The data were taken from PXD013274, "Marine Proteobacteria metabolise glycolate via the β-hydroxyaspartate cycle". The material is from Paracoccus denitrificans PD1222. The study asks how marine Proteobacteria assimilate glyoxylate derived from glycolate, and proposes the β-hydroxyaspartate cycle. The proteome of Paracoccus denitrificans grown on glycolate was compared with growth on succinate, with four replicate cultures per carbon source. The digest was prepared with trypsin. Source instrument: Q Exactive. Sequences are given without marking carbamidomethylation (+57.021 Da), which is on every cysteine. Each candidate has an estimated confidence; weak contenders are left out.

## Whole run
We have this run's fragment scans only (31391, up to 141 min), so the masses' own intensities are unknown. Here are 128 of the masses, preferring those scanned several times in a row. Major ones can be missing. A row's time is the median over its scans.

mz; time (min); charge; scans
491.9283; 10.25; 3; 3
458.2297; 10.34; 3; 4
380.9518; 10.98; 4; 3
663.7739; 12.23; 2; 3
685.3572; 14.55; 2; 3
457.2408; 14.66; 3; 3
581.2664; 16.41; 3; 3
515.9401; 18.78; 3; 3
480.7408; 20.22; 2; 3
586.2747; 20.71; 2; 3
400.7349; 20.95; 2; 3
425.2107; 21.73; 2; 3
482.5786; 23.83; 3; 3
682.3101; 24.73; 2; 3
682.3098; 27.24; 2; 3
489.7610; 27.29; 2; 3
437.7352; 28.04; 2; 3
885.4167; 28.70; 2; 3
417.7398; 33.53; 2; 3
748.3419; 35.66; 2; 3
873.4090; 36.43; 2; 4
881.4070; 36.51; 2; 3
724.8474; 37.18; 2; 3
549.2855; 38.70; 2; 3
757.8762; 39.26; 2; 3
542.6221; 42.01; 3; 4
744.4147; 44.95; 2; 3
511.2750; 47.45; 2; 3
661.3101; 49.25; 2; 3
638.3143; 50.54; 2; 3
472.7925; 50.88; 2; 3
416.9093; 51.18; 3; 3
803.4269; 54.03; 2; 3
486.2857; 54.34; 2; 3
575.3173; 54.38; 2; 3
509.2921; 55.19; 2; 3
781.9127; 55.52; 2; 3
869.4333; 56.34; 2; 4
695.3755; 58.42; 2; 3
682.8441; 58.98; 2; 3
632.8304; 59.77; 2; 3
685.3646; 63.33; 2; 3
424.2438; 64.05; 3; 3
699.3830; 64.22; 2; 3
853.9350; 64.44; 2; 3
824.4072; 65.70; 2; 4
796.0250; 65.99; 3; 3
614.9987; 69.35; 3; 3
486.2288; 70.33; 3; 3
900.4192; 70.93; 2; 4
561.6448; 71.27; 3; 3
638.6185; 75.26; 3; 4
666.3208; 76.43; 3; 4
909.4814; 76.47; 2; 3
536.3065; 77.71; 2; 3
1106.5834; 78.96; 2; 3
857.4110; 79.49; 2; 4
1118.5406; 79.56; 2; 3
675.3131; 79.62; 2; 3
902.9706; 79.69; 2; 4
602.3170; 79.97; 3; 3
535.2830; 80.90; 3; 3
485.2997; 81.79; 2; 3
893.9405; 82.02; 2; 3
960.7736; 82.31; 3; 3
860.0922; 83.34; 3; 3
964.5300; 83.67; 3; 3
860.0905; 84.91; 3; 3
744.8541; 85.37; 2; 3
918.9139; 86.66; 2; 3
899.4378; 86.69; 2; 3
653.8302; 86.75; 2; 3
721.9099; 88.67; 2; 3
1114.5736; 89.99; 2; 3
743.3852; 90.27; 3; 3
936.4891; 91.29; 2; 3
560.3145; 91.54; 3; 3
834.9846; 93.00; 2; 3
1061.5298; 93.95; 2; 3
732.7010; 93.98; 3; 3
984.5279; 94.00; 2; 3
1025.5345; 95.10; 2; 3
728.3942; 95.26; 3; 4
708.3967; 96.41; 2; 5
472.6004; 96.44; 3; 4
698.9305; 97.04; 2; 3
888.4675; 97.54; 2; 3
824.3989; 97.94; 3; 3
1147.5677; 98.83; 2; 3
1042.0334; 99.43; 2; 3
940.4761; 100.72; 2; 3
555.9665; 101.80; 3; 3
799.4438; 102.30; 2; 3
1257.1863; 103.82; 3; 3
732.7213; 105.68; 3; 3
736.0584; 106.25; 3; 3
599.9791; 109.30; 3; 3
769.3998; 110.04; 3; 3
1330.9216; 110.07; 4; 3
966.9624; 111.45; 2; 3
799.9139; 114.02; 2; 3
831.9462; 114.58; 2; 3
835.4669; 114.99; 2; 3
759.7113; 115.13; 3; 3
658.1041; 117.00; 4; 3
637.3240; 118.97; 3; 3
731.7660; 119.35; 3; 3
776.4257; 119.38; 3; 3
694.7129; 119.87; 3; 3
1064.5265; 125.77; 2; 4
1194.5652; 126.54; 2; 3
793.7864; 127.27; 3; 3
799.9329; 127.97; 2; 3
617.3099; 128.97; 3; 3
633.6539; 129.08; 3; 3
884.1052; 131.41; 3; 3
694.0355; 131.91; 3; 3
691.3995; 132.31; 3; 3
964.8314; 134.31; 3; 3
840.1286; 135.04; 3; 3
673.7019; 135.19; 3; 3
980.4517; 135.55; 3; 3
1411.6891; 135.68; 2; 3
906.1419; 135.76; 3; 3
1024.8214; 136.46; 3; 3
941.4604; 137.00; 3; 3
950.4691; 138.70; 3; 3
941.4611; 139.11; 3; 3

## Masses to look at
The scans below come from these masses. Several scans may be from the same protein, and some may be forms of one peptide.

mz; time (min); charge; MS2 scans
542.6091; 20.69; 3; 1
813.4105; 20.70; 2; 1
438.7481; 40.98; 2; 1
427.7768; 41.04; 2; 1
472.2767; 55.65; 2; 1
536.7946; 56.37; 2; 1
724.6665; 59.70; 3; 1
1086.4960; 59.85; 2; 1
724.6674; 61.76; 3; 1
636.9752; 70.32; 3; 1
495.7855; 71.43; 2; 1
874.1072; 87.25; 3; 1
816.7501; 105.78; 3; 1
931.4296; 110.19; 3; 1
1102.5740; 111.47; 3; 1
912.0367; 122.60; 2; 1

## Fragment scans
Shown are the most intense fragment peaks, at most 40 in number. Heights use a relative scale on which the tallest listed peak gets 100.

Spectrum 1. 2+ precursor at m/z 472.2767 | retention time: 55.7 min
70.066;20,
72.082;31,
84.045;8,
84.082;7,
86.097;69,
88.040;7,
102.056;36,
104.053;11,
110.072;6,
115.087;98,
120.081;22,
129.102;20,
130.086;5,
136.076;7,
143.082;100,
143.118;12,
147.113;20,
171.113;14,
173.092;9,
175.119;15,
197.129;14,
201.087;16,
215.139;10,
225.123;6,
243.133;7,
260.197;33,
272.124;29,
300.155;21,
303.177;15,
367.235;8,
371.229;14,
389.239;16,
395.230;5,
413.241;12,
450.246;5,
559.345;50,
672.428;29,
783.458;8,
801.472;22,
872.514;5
Peak identities:
m/z 147.113: y1 +K
m/z 260.197: y2 +L
m/z 389.239: y3 +E
m/z 559.345: y5 +GI
m/z 672.428: y6 +L
m/z 801.472: y7 +E
m/z 872.514: y8 +A
m/z 143.082: b2 +AA
m/z 272.124: b3 +E
m/z 129.102: y1-H2O
m/z 130.086: y1-NH3
m/z 371.229: y3-H2O
m/z 783.458: y7-H2O
m/z 115.087: a2
m/z 143.118: int(LG-CO)
m/z 171.113: int(LG)
m/z 173.092: int(AE-CO)
m/z 201.087: int(AE)
m/z 215.139: int(EL-CO)
m/z 225.123: int(EL-H2O)
m/z 243.133: int(EL)
m/z 300.155: int(ELG)
m/z 413.241: int(ELGI)
m/z 84.045: immonium E-H2O
m/z 84.082: immonium K-NH3
m/z 86.097: immonium L/I
m/z 102.056: immonium E
Matches:
1. AAELGIELK, probability 99%

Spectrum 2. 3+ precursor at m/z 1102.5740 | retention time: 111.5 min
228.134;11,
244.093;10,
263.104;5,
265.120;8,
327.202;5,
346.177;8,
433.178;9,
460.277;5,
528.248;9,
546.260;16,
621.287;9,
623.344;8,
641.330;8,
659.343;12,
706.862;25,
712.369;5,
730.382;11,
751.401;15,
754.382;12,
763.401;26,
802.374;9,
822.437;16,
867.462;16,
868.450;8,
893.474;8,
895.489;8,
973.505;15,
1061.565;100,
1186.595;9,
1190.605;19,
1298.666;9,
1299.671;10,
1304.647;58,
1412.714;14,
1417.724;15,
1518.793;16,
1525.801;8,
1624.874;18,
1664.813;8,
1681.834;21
Peak identities:
m/z 460.277: y4
m/z 623.344: y5 +Y
m/z 751.401: y7 +GA
m/z 822.437: y8 +A
m/z 893.474: y9 +A
m/z 1061.565: y11 +PA
m/z 1190.605: y12 +E
m/z 1304.647: y13 +N
m/z 1417.724: y14 +I
m/z 1518.793: y15 +T
m/z 1681.834: y16 +Y
m/z 433.178: b4
m/z 546.260: b5 +L
m/z 659.343: b6 +L
m/z 730.382: b7 +A
m/z 973.505: b9 +KD
m/z 1298.666: b12 +PDI
m/z 1412.714: b13 +N
m/z 706.862: b13++
m/z 1525.801: b14 +L
m/z 763.401: b14++
m/z 1624.874: b15 +V
m/z 1664.813: y16-NH3
m/z 528.248: b5-H2O
m/z 641.330: b6-H2O
m/z 712.369: b7-H2O
m/z 228.134: int(IN)
m/z 244.093: int(NE)
m/z 265.120: int(YT)
m/z 327.202: int(NLV)
m/z 1299.671: b12 M+1
Matches:
1. AMETLLAKDPDINLVYTINEPAAAGAYEALK, probability 99%

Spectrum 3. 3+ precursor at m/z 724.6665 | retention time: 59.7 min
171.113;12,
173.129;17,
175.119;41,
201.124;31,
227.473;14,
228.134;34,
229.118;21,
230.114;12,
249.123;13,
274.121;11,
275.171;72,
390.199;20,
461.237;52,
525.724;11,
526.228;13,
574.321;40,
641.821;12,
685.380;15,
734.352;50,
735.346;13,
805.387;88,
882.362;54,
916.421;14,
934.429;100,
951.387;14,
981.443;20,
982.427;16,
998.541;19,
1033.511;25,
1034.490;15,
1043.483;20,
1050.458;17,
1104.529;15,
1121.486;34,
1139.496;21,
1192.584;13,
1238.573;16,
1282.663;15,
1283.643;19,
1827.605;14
Peak identities:
m/z 275.171: y3 +GAK
m/z 390.199: y4 +D
m/z 461.237: y5 +A
m/z 574.321: y6 +I
m/z 734.352: y7 +C
m/z 805.387: y8 +A
m/z 934.429: y9 +E
m/z 1033.511: y10 +V
m/z 1104.529: y11 +A
m/z 229.118: b2 +ID
m/z 882.362: b8
m/z 981.443: b9 +V
m/z 1139.496: b11 +SA
m/z 1238.573: b12 +V
m/z 916.421: y9-H2O
m/z 1050.458: b10-H2O
m/z 525.724: b10-H2O++
m/z 526.228: b10-NH3++
m/z 1121.486: b11-H2O
m/z 201.124: a2
m/z 171.113: int(AV)
m/z 228.134: int(QV)
m/z 274.121: int(CI)
Matches:
1. IDGDHESQVSAVEACIADGAK, probability 99%

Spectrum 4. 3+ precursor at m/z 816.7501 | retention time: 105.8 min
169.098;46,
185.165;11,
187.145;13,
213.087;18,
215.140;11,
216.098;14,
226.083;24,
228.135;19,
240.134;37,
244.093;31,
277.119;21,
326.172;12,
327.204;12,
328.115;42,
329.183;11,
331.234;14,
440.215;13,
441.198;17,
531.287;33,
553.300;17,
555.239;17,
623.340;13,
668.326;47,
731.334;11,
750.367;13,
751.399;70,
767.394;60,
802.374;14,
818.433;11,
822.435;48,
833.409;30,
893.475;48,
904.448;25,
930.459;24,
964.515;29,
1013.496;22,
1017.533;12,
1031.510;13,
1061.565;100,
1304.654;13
Compared with scan 2, this peptide measures about 857.47 Da lighter. Shared peaks include that scan's y5, y7, y8, y9, y11 and y13. Shifted by that mass: that scan's b12 to 441.198 (b4 here), b13 to 555.239 (b5 here), b14 to 668.326 (b6 here), b15 to 767.394 (b7 here).
Peak identities:
m/z 331.234: y3 +ALK
m/z 623.340: y5 +YE
m/z 751.399: y7 +GA
m/z 822.435: y8 +A
m/z 893.475: y9 +A
m/z 964.515: y10 +A
m/z 1061.565: y11 +P
m/z 531.287: y11++
m/z 1304.654: y13 +NE
m/z 213.087: b2 +DP
m/z 328.115: b3 +D
m/z 441.198: b4 +I
m/z 555.239: b5 +N
m/z 668.326: b6 +L
m/z 767.394: b7 +V
m/z 930.459: b8 +Y
m/z 1031.510: b9 +T
m/z 750.367: b7-NH3
m/z 1013.496: b9-H2O
m/z 169.098: int(PA)
m/z 187.145: int(TI-CO)
m/z 215.140: int(TI)
m/z 216.098: int(NE-CO)
m/z 226.083: int(NE-H2O)
m/z 228.135: int(IN)
m/z 240.134: int(PAA)
m/z 244.093: int(NE)
m/z 326.172: int(PDI)
m/z 327.204: int(NLV)
m/z 329.183: int(TIN)
m/z 440.215: int(PDIN)
m/z 553.300: int(PDINL)
Matches:
1. DPDINLVYTINEPAAAGAYEALK, probability 99%

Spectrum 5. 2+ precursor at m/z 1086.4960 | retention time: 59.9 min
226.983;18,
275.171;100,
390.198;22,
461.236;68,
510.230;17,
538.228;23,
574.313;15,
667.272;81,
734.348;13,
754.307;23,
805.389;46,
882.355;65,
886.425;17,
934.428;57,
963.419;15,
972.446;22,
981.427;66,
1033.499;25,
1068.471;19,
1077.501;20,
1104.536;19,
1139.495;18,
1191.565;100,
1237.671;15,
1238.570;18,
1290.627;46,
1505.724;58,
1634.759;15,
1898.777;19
The same neutral mass as scan 3, at another charge and at about the same time. The peaks in common include that scan's y4, y5, y6, y7, y8, y9, y10 and y11.
Peak identities:
m/z 275.171: y3 +GAK
m/z 390.198: y4 +D
m/z 461.236: y5 +A
m/z 574.313: y6 +I
m/z 734.348: y7 +C
m/z 805.389: y8 +A
m/z 934.428: y9 +E
m/z 1033.499: y10 +V
m/z 1104.536: y11 +A
m/z 1191.565: y12 +S
m/z 1290.627: y13 +V
m/z 1505.724: y15 +SQ
m/z 1634.759: y16 +E
m/z 886.425: y17++ +H
m/z 972.446: y19++ +GD
m/z 538.228: b5
m/z 667.272: b6 +E
m/z 754.307: b7 +S
m/z 882.355: b8 +Q
m/z 981.427: b9 +V
m/z 1068.471: b10 +S
m/z 1139.495: b11 +A
m/z 1238.570: b12 +V
m/z 963.419: b9-H2O
m/z 510.230: a5
m/z 1077.501: precursor-H2O++
Matches:
1. IDGDHESQVSAVEACIADGAK, probability 99%

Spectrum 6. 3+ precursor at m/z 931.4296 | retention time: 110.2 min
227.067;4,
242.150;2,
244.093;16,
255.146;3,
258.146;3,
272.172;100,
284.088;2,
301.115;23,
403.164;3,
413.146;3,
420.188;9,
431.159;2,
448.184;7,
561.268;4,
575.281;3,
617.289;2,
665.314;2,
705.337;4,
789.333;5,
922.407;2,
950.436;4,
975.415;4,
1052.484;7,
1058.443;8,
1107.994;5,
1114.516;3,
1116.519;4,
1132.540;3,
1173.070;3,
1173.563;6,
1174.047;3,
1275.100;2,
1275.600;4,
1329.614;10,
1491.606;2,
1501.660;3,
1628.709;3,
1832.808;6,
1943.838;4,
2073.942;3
Peak identities:
m/z 272.172: y2 +PR
m/z 617.289: y5 +ETD
m/z 789.333: y7 +GD
m/z 975.415: y8 +W
m/z 1329.614: y11 +PEK
m/z 665.314: y11++
m/z 1501.660: y13 +GD
m/z 1052.484: y19++
m/z 1116.519: y20++ +Q
m/z 1173.070: y21++ +L
m/z 1275.100: y23++ +GF
m/z 244.093: b2 +DQ
m/z 301.115: b3 +G
m/z 448.184: b4 +F
m/z 561.268: b5 +L
m/z 950.436: b9
m/z 255.146: y2-NH3
m/z 1107.994: y20-NH3++
m/z 227.067: b2-NH3
m/z 284.088: b3-NH3
m/z 431.159: b4-NH3
m/z 420.188: a4
m/z 242.150: int(LQ)
m/z 258.146: int(EK)
m/z 1173.563: y21++ M+1
m/z 1275.600: y23++ M+1
Matches:
1. DQGFLQGFGVELGDPEKWGDETDPR, probability 99%

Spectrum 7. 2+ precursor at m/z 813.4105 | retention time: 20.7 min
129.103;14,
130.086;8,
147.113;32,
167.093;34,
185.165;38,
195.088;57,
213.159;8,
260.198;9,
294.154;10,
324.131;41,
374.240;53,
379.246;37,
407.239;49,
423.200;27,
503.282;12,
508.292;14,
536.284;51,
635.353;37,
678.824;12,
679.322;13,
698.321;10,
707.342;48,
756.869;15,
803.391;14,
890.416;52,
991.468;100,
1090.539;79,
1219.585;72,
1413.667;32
Peak identities:
m/z 147.113: y1 +K
m/z 260.198: y2 +L
m/z 374.240: y4 +GG
m/z 503.282: y5 +E
m/z 803.391: y8 +GNE
m/z 890.416: y9 +S
m/z 991.468: y10 +T
m/z 1090.539: y11 +V
m/z 1219.585: y12 +E
m/z 678.824: y13++ +H
m/z 1413.667: y14 +G
m/z 707.342: y14++
m/z 756.869: y15++ +V
m/z 213.159: b2 +IV
m/z 407.239: b4 +GH
m/z 536.284: b5 +E
m/z 635.353: b6 +V
m/z 129.103: y1-H2O
m/z 130.086: y1-NH3
m/z 698.321: y14-H2O++
m/z 185.165: a2
m/z 379.246: a4
m/z 508.292: a5
m/z 167.093: int(GH-CO)
m/z 195.088: int(GH)
m/z 294.154: int(VGH)
m/z 324.131: int(GHE)
m/z 423.200: int(VGHE)
m/z 679.322: y13++ M+1
Matches:
1. IVGHEVTSGNEEGGLK, probability 99%

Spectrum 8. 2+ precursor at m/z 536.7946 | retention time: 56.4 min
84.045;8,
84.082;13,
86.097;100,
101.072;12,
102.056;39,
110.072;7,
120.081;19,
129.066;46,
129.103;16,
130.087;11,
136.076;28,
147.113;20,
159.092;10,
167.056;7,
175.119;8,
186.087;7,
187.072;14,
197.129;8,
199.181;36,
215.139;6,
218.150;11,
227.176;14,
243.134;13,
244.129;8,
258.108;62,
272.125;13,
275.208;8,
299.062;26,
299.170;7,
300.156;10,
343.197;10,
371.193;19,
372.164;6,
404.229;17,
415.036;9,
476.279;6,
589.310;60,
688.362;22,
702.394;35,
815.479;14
Peak identities:
m/z 147.113: y1 +K
m/z 218.150: y2 +A
m/z 404.229: y3 +W
m/z 589.310: y5 +GQ
m/z 702.394: y6 +I
m/z 815.479: y7 +L
m/z 129.066: b2 +AG
m/z 258.108: b3 +E
m/z 371.193: b4 +L
m/z 129.103: y1-H2O
m/z 130.087: y1-NH3
m/z 101.072: a2
m/z 343.197: a4
m/z 186.087: int(GQ)
m/z 187.072: int(GE)
m/z 199.181: int(LI-CO)
m/z 215.139: int(EL-CO)
m/z 227.176: int(LI)
m/z 243.134: int(EL)
m/z 299.170: int(IGQ)
m/z 300.156: int(GEL)
m/z 84.045: immonium E-H2O
m/z 84.082: immonium K-NH3
m/z 86.097: immonium L/I
m/z 102.056: immonium E
m/z 159.092: immonium W
Matches:
1. AGELIGQWAK, probability 99%

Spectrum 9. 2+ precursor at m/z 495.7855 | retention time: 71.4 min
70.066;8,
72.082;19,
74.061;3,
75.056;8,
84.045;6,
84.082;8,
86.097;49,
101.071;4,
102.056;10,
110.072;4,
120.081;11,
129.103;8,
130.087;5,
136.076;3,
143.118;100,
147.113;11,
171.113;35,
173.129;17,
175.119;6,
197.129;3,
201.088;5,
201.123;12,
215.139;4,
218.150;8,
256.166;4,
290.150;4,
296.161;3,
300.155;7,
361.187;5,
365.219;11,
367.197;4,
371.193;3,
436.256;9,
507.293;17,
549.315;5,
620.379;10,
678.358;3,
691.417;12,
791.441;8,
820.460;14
Peak identities:
m/z 147.113: y1 +K
m/z 218.150: y2 +A
m/z 365.219: y3 +F
m/z 436.256: y4 +A
m/z 507.293: y5 +A
m/z 620.379: y6 +I
m/z 691.417: y7 +A
m/z 820.460: y8 +E
m/z 171.113: b2 +GI
m/z 300.155: b3 +E
m/z 371.193: b4 +A
m/z 129.103: y1-H2O
m/z 130.087: y1-NH3
m/z 201.123: y2-NH3
m/z 143.118: a2
m/z 201.088: int(EA)
m/z 256.166: int(AIA)
m/z 290.150: int(AAF)
m/z 361.187: int(AAFA)
m/z 84.045: immonium E-H2O
m/z 84.082: immonium K-NH3
m/z 86.097: immonium L/I
m/z 102.056: immonium E
m/z 120.081: immonium F
Matches:
1. GIEAIAAFAK, probability 99%

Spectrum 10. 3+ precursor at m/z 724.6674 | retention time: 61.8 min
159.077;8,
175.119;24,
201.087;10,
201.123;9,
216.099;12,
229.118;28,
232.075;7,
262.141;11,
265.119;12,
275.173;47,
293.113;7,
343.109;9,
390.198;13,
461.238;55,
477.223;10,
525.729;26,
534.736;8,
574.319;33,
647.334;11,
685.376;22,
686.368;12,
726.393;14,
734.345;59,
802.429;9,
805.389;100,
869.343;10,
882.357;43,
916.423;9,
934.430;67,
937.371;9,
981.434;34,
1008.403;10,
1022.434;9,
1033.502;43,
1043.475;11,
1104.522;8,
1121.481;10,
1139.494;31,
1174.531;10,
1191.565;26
Same precursor as scan 3, but 2 min later. Shared peaks include scan 3's y4, y5, y6, y7, y8, y9, y10 and y11.
Peak identities:
m/z 275.173: y3 +GAK
m/z 390.198: y4 +D
m/z 461.238: y5 +A
m/z 574.319: y6 +I
m/z 734.345: y7 +C
m/z 805.389: y8 +A
m/z 934.430: y9 +E
m/z 1033.502: y10 +V
m/z 1104.522: y11 +A
m/z 1191.565: y12 +S
m/z 229.118: b2 +ID
m/z 882.357: b8
m/z 981.434: b9 +V
m/z 534.736: b10++ +S
m/z 1139.494: b11 +A
m/z 916.423: y9-H2O
m/z 1174.531: y12-NH3
m/z 525.729: b10-H2O++
m/z 1121.481: b11-H2O
m/z 201.123: a2
m/z 159.077: int(SA)
m/z 201.087: int(EA)
m/z 216.099: int(SQ)
m/z 232.075: int(AC)
Matches:
1. IDGDHESQVSAVEACIADGAK, probability 99%

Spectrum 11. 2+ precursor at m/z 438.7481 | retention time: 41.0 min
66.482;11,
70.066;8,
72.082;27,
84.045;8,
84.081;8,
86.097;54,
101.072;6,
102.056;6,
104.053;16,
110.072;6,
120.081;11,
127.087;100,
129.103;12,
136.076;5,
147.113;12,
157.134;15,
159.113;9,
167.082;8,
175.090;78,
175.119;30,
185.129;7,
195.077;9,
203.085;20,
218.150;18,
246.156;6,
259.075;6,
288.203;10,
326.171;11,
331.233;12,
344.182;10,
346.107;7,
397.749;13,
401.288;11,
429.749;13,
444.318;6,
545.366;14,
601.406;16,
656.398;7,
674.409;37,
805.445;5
Peak identities:
m/z 147.113: y1 +K
m/z 218.150: y2 +A
m/z 331.233: y3 +L
m/z 444.318: y4 +L
m/z 545.366: y5 +T
m/z 674.409: y6 +E
m/z 805.445: y7 +M
m/z 203.085: b2 +AM
m/z 129.103: y1-H2O
m/z 656.398: y6-H2O
m/z 175.090: a2
m/z 157.134: int(LA-CO)
m/z 185.129: int(LA)
m/z 326.171: int(ETL-H2O)
m/z 344.182: int(ETL)
m/z 84.045: immonium E-H2O
m/z 84.081: immonium K-NH3
m/z 86.097: immonium L/I
m/z 102.056: immonium E
m/z 104.053: immonium M
Matches:
1. AMETLLAK, probability 99%

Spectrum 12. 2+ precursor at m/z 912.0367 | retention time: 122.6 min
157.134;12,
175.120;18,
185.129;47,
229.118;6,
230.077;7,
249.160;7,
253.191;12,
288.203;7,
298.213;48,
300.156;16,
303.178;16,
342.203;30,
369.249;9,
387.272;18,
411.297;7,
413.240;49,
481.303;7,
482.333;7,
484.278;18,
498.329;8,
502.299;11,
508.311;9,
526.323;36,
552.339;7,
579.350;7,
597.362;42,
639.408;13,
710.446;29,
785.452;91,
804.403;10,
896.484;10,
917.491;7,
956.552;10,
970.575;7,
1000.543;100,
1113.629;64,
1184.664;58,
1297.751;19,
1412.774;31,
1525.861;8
Peak identities:
m/z 175.120: y1 +R
m/z 288.203: y2 +L
m/z 387.272: y3 +V
m/z 502.299: y4 +D
m/z 785.452: y7 +PSV
m/z 1000.543: y9 +SQ
m/z 1113.629: y10 +I
m/z 1184.664: y11 +A
m/z 1297.751: y12 +L
m/z 1412.774: y13 +D
m/z 1525.861: y14 +L
m/z 185.129: b2 +IA
m/z 298.213: b3 +L
m/z 411.297: b4 +L
m/z 526.323: b5 +D
m/z 639.408: b6 +L
m/z 710.446: b7 +A
m/z 896.484: y8-NH3
m/z 508.311: b5-H2O
m/z 157.134: a2
m/z 498.329: a5
m/z 229.118: int(LD)
m/z 300.156: int(DLA)
m/z 342.203: int(LLD)
m/z 413.240: int(ALLD)
Matches:
1. IALLDLAISQPSVDVLR, probability 99%

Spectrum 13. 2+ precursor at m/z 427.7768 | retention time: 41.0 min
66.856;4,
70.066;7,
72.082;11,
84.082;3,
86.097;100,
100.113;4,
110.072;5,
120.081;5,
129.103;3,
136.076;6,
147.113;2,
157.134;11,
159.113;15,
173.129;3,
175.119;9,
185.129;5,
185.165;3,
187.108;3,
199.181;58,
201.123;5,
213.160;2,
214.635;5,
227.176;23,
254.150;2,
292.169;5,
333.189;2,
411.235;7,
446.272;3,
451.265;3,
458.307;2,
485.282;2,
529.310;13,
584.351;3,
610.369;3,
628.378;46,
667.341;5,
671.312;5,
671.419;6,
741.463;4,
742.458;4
Peak identities:
m/z 175.119: y1 +R
m/z 214.635: y4++ +PGV
m/z 529.310: y5 +T
m/z 628.378: y6 +V
m/z 741.463: y7 +I
m/z 227.176: b2 +LI
m/z 411.235: y4-NH3
m/z 610.369: y6-H2O
m/z 199.181: a2
m/z 173.129: int(VT-CO)
m/z 185.165: int(IV-CO)
m/z 201.123: int(VT)
m/z 213.160: int(IV)
m/z 254.150: int(PGV)
m/z 70.066: immonium P
m/z 72.082: immonium V
m/z 86.097: immonium L/I
Matches:
1. LIVTPGVR, probability 85%

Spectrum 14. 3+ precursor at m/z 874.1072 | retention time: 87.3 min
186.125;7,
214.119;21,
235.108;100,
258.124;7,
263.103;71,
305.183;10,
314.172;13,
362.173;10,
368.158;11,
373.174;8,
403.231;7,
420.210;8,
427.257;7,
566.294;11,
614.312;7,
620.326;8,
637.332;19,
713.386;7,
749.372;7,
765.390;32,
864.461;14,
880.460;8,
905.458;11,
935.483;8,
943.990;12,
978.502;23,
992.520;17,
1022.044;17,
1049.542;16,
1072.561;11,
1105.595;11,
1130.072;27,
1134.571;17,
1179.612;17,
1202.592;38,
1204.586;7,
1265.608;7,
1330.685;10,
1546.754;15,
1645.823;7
Peak identities:
m/z 305.183: y3 +SAK
m/z 420.210: y4 +D
m/z 620.326: y6 +SI
m/z 749.372: y7 +E
m/z 905.458: y9 +GV
m/z 1202.592: y12 +PAE
m/z 1330.685: y13 +K
m/z 1546.754: y15 +TD
m/z 1645.823: y16 +V
m/z 943.990: y18++ +QL
m/z 1022.044: y20++ +GV
m/z 1072.561: y21++ +T
m/z 1130.072: y22++ +D
m/z 1179.612: y23++ +V
m/z 263.103: b2 +DF
m/z 362.173: b3 +V
m/z 935.483: y18-NH3++
m/z 235.108: a2
m/z 373.174: int(VDTG)
Matches:
1. DFVDTGVQLVTDKPAEGVESIDSAK, probability 99%
Probably mixed in: VNYEAEKETGMDGFANVQAYLDR (3+), giving b2 214.119, y3 403.231, y4 566.294, y5 637.332, y6 765.390, y7 864.461, y8 978.502, y9 1049.542

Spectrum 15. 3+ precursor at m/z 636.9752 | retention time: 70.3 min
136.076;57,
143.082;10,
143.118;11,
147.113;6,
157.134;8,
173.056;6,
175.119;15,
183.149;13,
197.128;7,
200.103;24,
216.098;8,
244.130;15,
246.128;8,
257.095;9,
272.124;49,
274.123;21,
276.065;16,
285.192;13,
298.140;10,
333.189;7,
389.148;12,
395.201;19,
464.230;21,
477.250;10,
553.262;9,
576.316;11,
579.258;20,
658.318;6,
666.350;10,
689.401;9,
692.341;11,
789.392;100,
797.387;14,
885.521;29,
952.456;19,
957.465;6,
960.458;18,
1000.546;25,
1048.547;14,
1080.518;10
Peak identities:
m/z 175.119: y1 +R
m/z 333.189: y3 +AS
m/z 464.230: y4 +M
m/z 579.258: y5 +D
m/z 692.341: y6 +L
m/z 789.392: y7 +P
m/z 395.201: y7++
m/z 952.456: y8 +Y
m/z 1080.518: y9 +Q
m/z 173.056: b2 +DG
m/z 272.124: b3 +V
m/z 957.465: b10
m/z 244.130: a3
m/z 216.098: int(SQ)
m/z 136.076: immonium Y
Matches:
1. DGVIGATSQQYPLDMASR, probability 99%
Probably mixed in: LCDPVIVMAAGK (2+), giving y1 147.113, b2 274.123, b3 389.148, y5 477.250, y6 576.316, y7 689.401, y9 885.521, y10 1000.546

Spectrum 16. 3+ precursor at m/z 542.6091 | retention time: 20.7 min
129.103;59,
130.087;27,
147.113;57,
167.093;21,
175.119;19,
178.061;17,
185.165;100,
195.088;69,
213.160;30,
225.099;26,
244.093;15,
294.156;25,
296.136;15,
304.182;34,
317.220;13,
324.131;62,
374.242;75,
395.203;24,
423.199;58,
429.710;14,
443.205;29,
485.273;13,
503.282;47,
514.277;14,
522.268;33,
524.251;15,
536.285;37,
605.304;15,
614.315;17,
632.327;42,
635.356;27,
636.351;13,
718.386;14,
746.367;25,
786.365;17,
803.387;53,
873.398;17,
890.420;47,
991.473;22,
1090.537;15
Same neutral mass as scan 7, in a different charge state and at about the same time. Recurring here: that scan's b6, y1, y4, y5, y8, y9, y10 and y11.
Peak identities:
m/z 147.113: y1 +K
m/z 317.220: y3 +GL
m/z 374.242: y4 +G
m/z 503.282: y5 +E
m/z 632.327: y6 +E
m/z 746.367: y7 +N
m/z 803.387: y8 +G
m/z 890.420: y9 +S
m/z 991.473: y10 +T
m/z 1090.537: y11 +V
m/z 213.160: b2 +IV
m/z 536.285: b5 +GHE
m/z 635.356: b6 +V
m/z 129.103: y1-H2O
m/z 130.087: y1-NH3
m/z 485.273: y5-H2O
m/z 614.315: y6-H2O
m/z 786.365: y8-NH3
m/z 873.398: y9-NH3
m/z 718.386: b7-H2O
m/z 185.165: a2
m/z 167.093: int(GH-CO)
m/z 195.088: int(GH)
m/z 244.093: int(NE)
m/z 294.156: int(VGH)
m/z 324.131: int(GHE)
m/z 423.199: int(VGHE)
Matches:
1. IVGHEVTSGNEEGGLK, probability 99%

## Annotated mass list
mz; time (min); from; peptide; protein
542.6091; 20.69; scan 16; IVGHEVTSGNEEGGLK; Mannose-binding protein / fructose-binding protein / ribose-binding protein (A1AZC3)
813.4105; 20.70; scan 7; IVGHEVTSGNEEGGLK; Mannose-binding protein / fructose-binding protein / ribose-binding protein (A1AZC3)
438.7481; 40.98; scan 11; AMETLLAK; Mannose-binding protein / fructose-binding protein / ribose-binding protein (A1AZC3)
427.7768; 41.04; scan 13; LIVTPGVR; -
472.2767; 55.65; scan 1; AAELGIELK; Mannose-binding protein / fructose-binding protein / ribose-binding protein (A1AZC3)
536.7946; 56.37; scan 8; AGELIGQWAK; Mannose-binding protein / fructose-binding protein / ribose-binding protein (A1AZC3)
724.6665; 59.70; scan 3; IDGDHESQVSAVEACIADGAK; Mannose-binding protein / fructose-binding protein / ribose-binding protein (A1AZC3)
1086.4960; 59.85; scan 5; IDGDHESQVSAVEACIADGAK; Mannose-binding protein / fructose-binding protein / ribose-binding protein (A1AZC3)
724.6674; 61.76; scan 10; IDGDHESQVSAVEACIADGAK; Mannose-binding protein / fructose-binding protein / ribose-binding protein (A1AZC3)
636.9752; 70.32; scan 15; DGVIGATSQQYPLDMASR; Mannose-binding protein / fructose-binding protein / ribose-binding protein (A1AZC3)
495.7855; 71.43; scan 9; GIEAIAAFAK; Mannose-binding protein / fructose-binding protein / ribose-binding protein (A1AZC3)
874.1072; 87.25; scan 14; DFVDTGVQLVTDKPAEGVESIDSAK; Mannose-binding protein / fructose-binding protein / ribose-binding protein (A1AZC3)
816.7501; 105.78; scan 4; DPDINLVYTINEPAAAGAYEALK; Mannose-binding protein / fructose-binding protein / ribose-binding protein (A1AZC3)
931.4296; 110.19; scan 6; DQGFLQGFGVELGDPEKWGDETDPR; Mannose-binding protein / fructose-binding protein / ribose-binding protein (A1AZC3)
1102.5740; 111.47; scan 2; AMETLLAKDPDINLVYTINEPAAAGAYEALK; Mannose-binding protein / fructose-binding protein / ribose-binding protein (A1AZC3)
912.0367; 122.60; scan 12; IALLDLAISQPSVDVLR; Mannose-binding protein / fructose-binding protein / ribose-binding protein (A1AZC3)

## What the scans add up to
- Scans 1, 2, 3, 4, 5, 6, 7, 8, 9, 10, 11, 12, 14, 15 and 16: 12 peptides of Mannose-binding protein / fructose-binding protein / ribose-binding protein (Pden_0505, A1AZC3). These scans cover residues 51-59, 65-85, 135-144, 156-244, 269-296 and 308-332 of its 339 residues.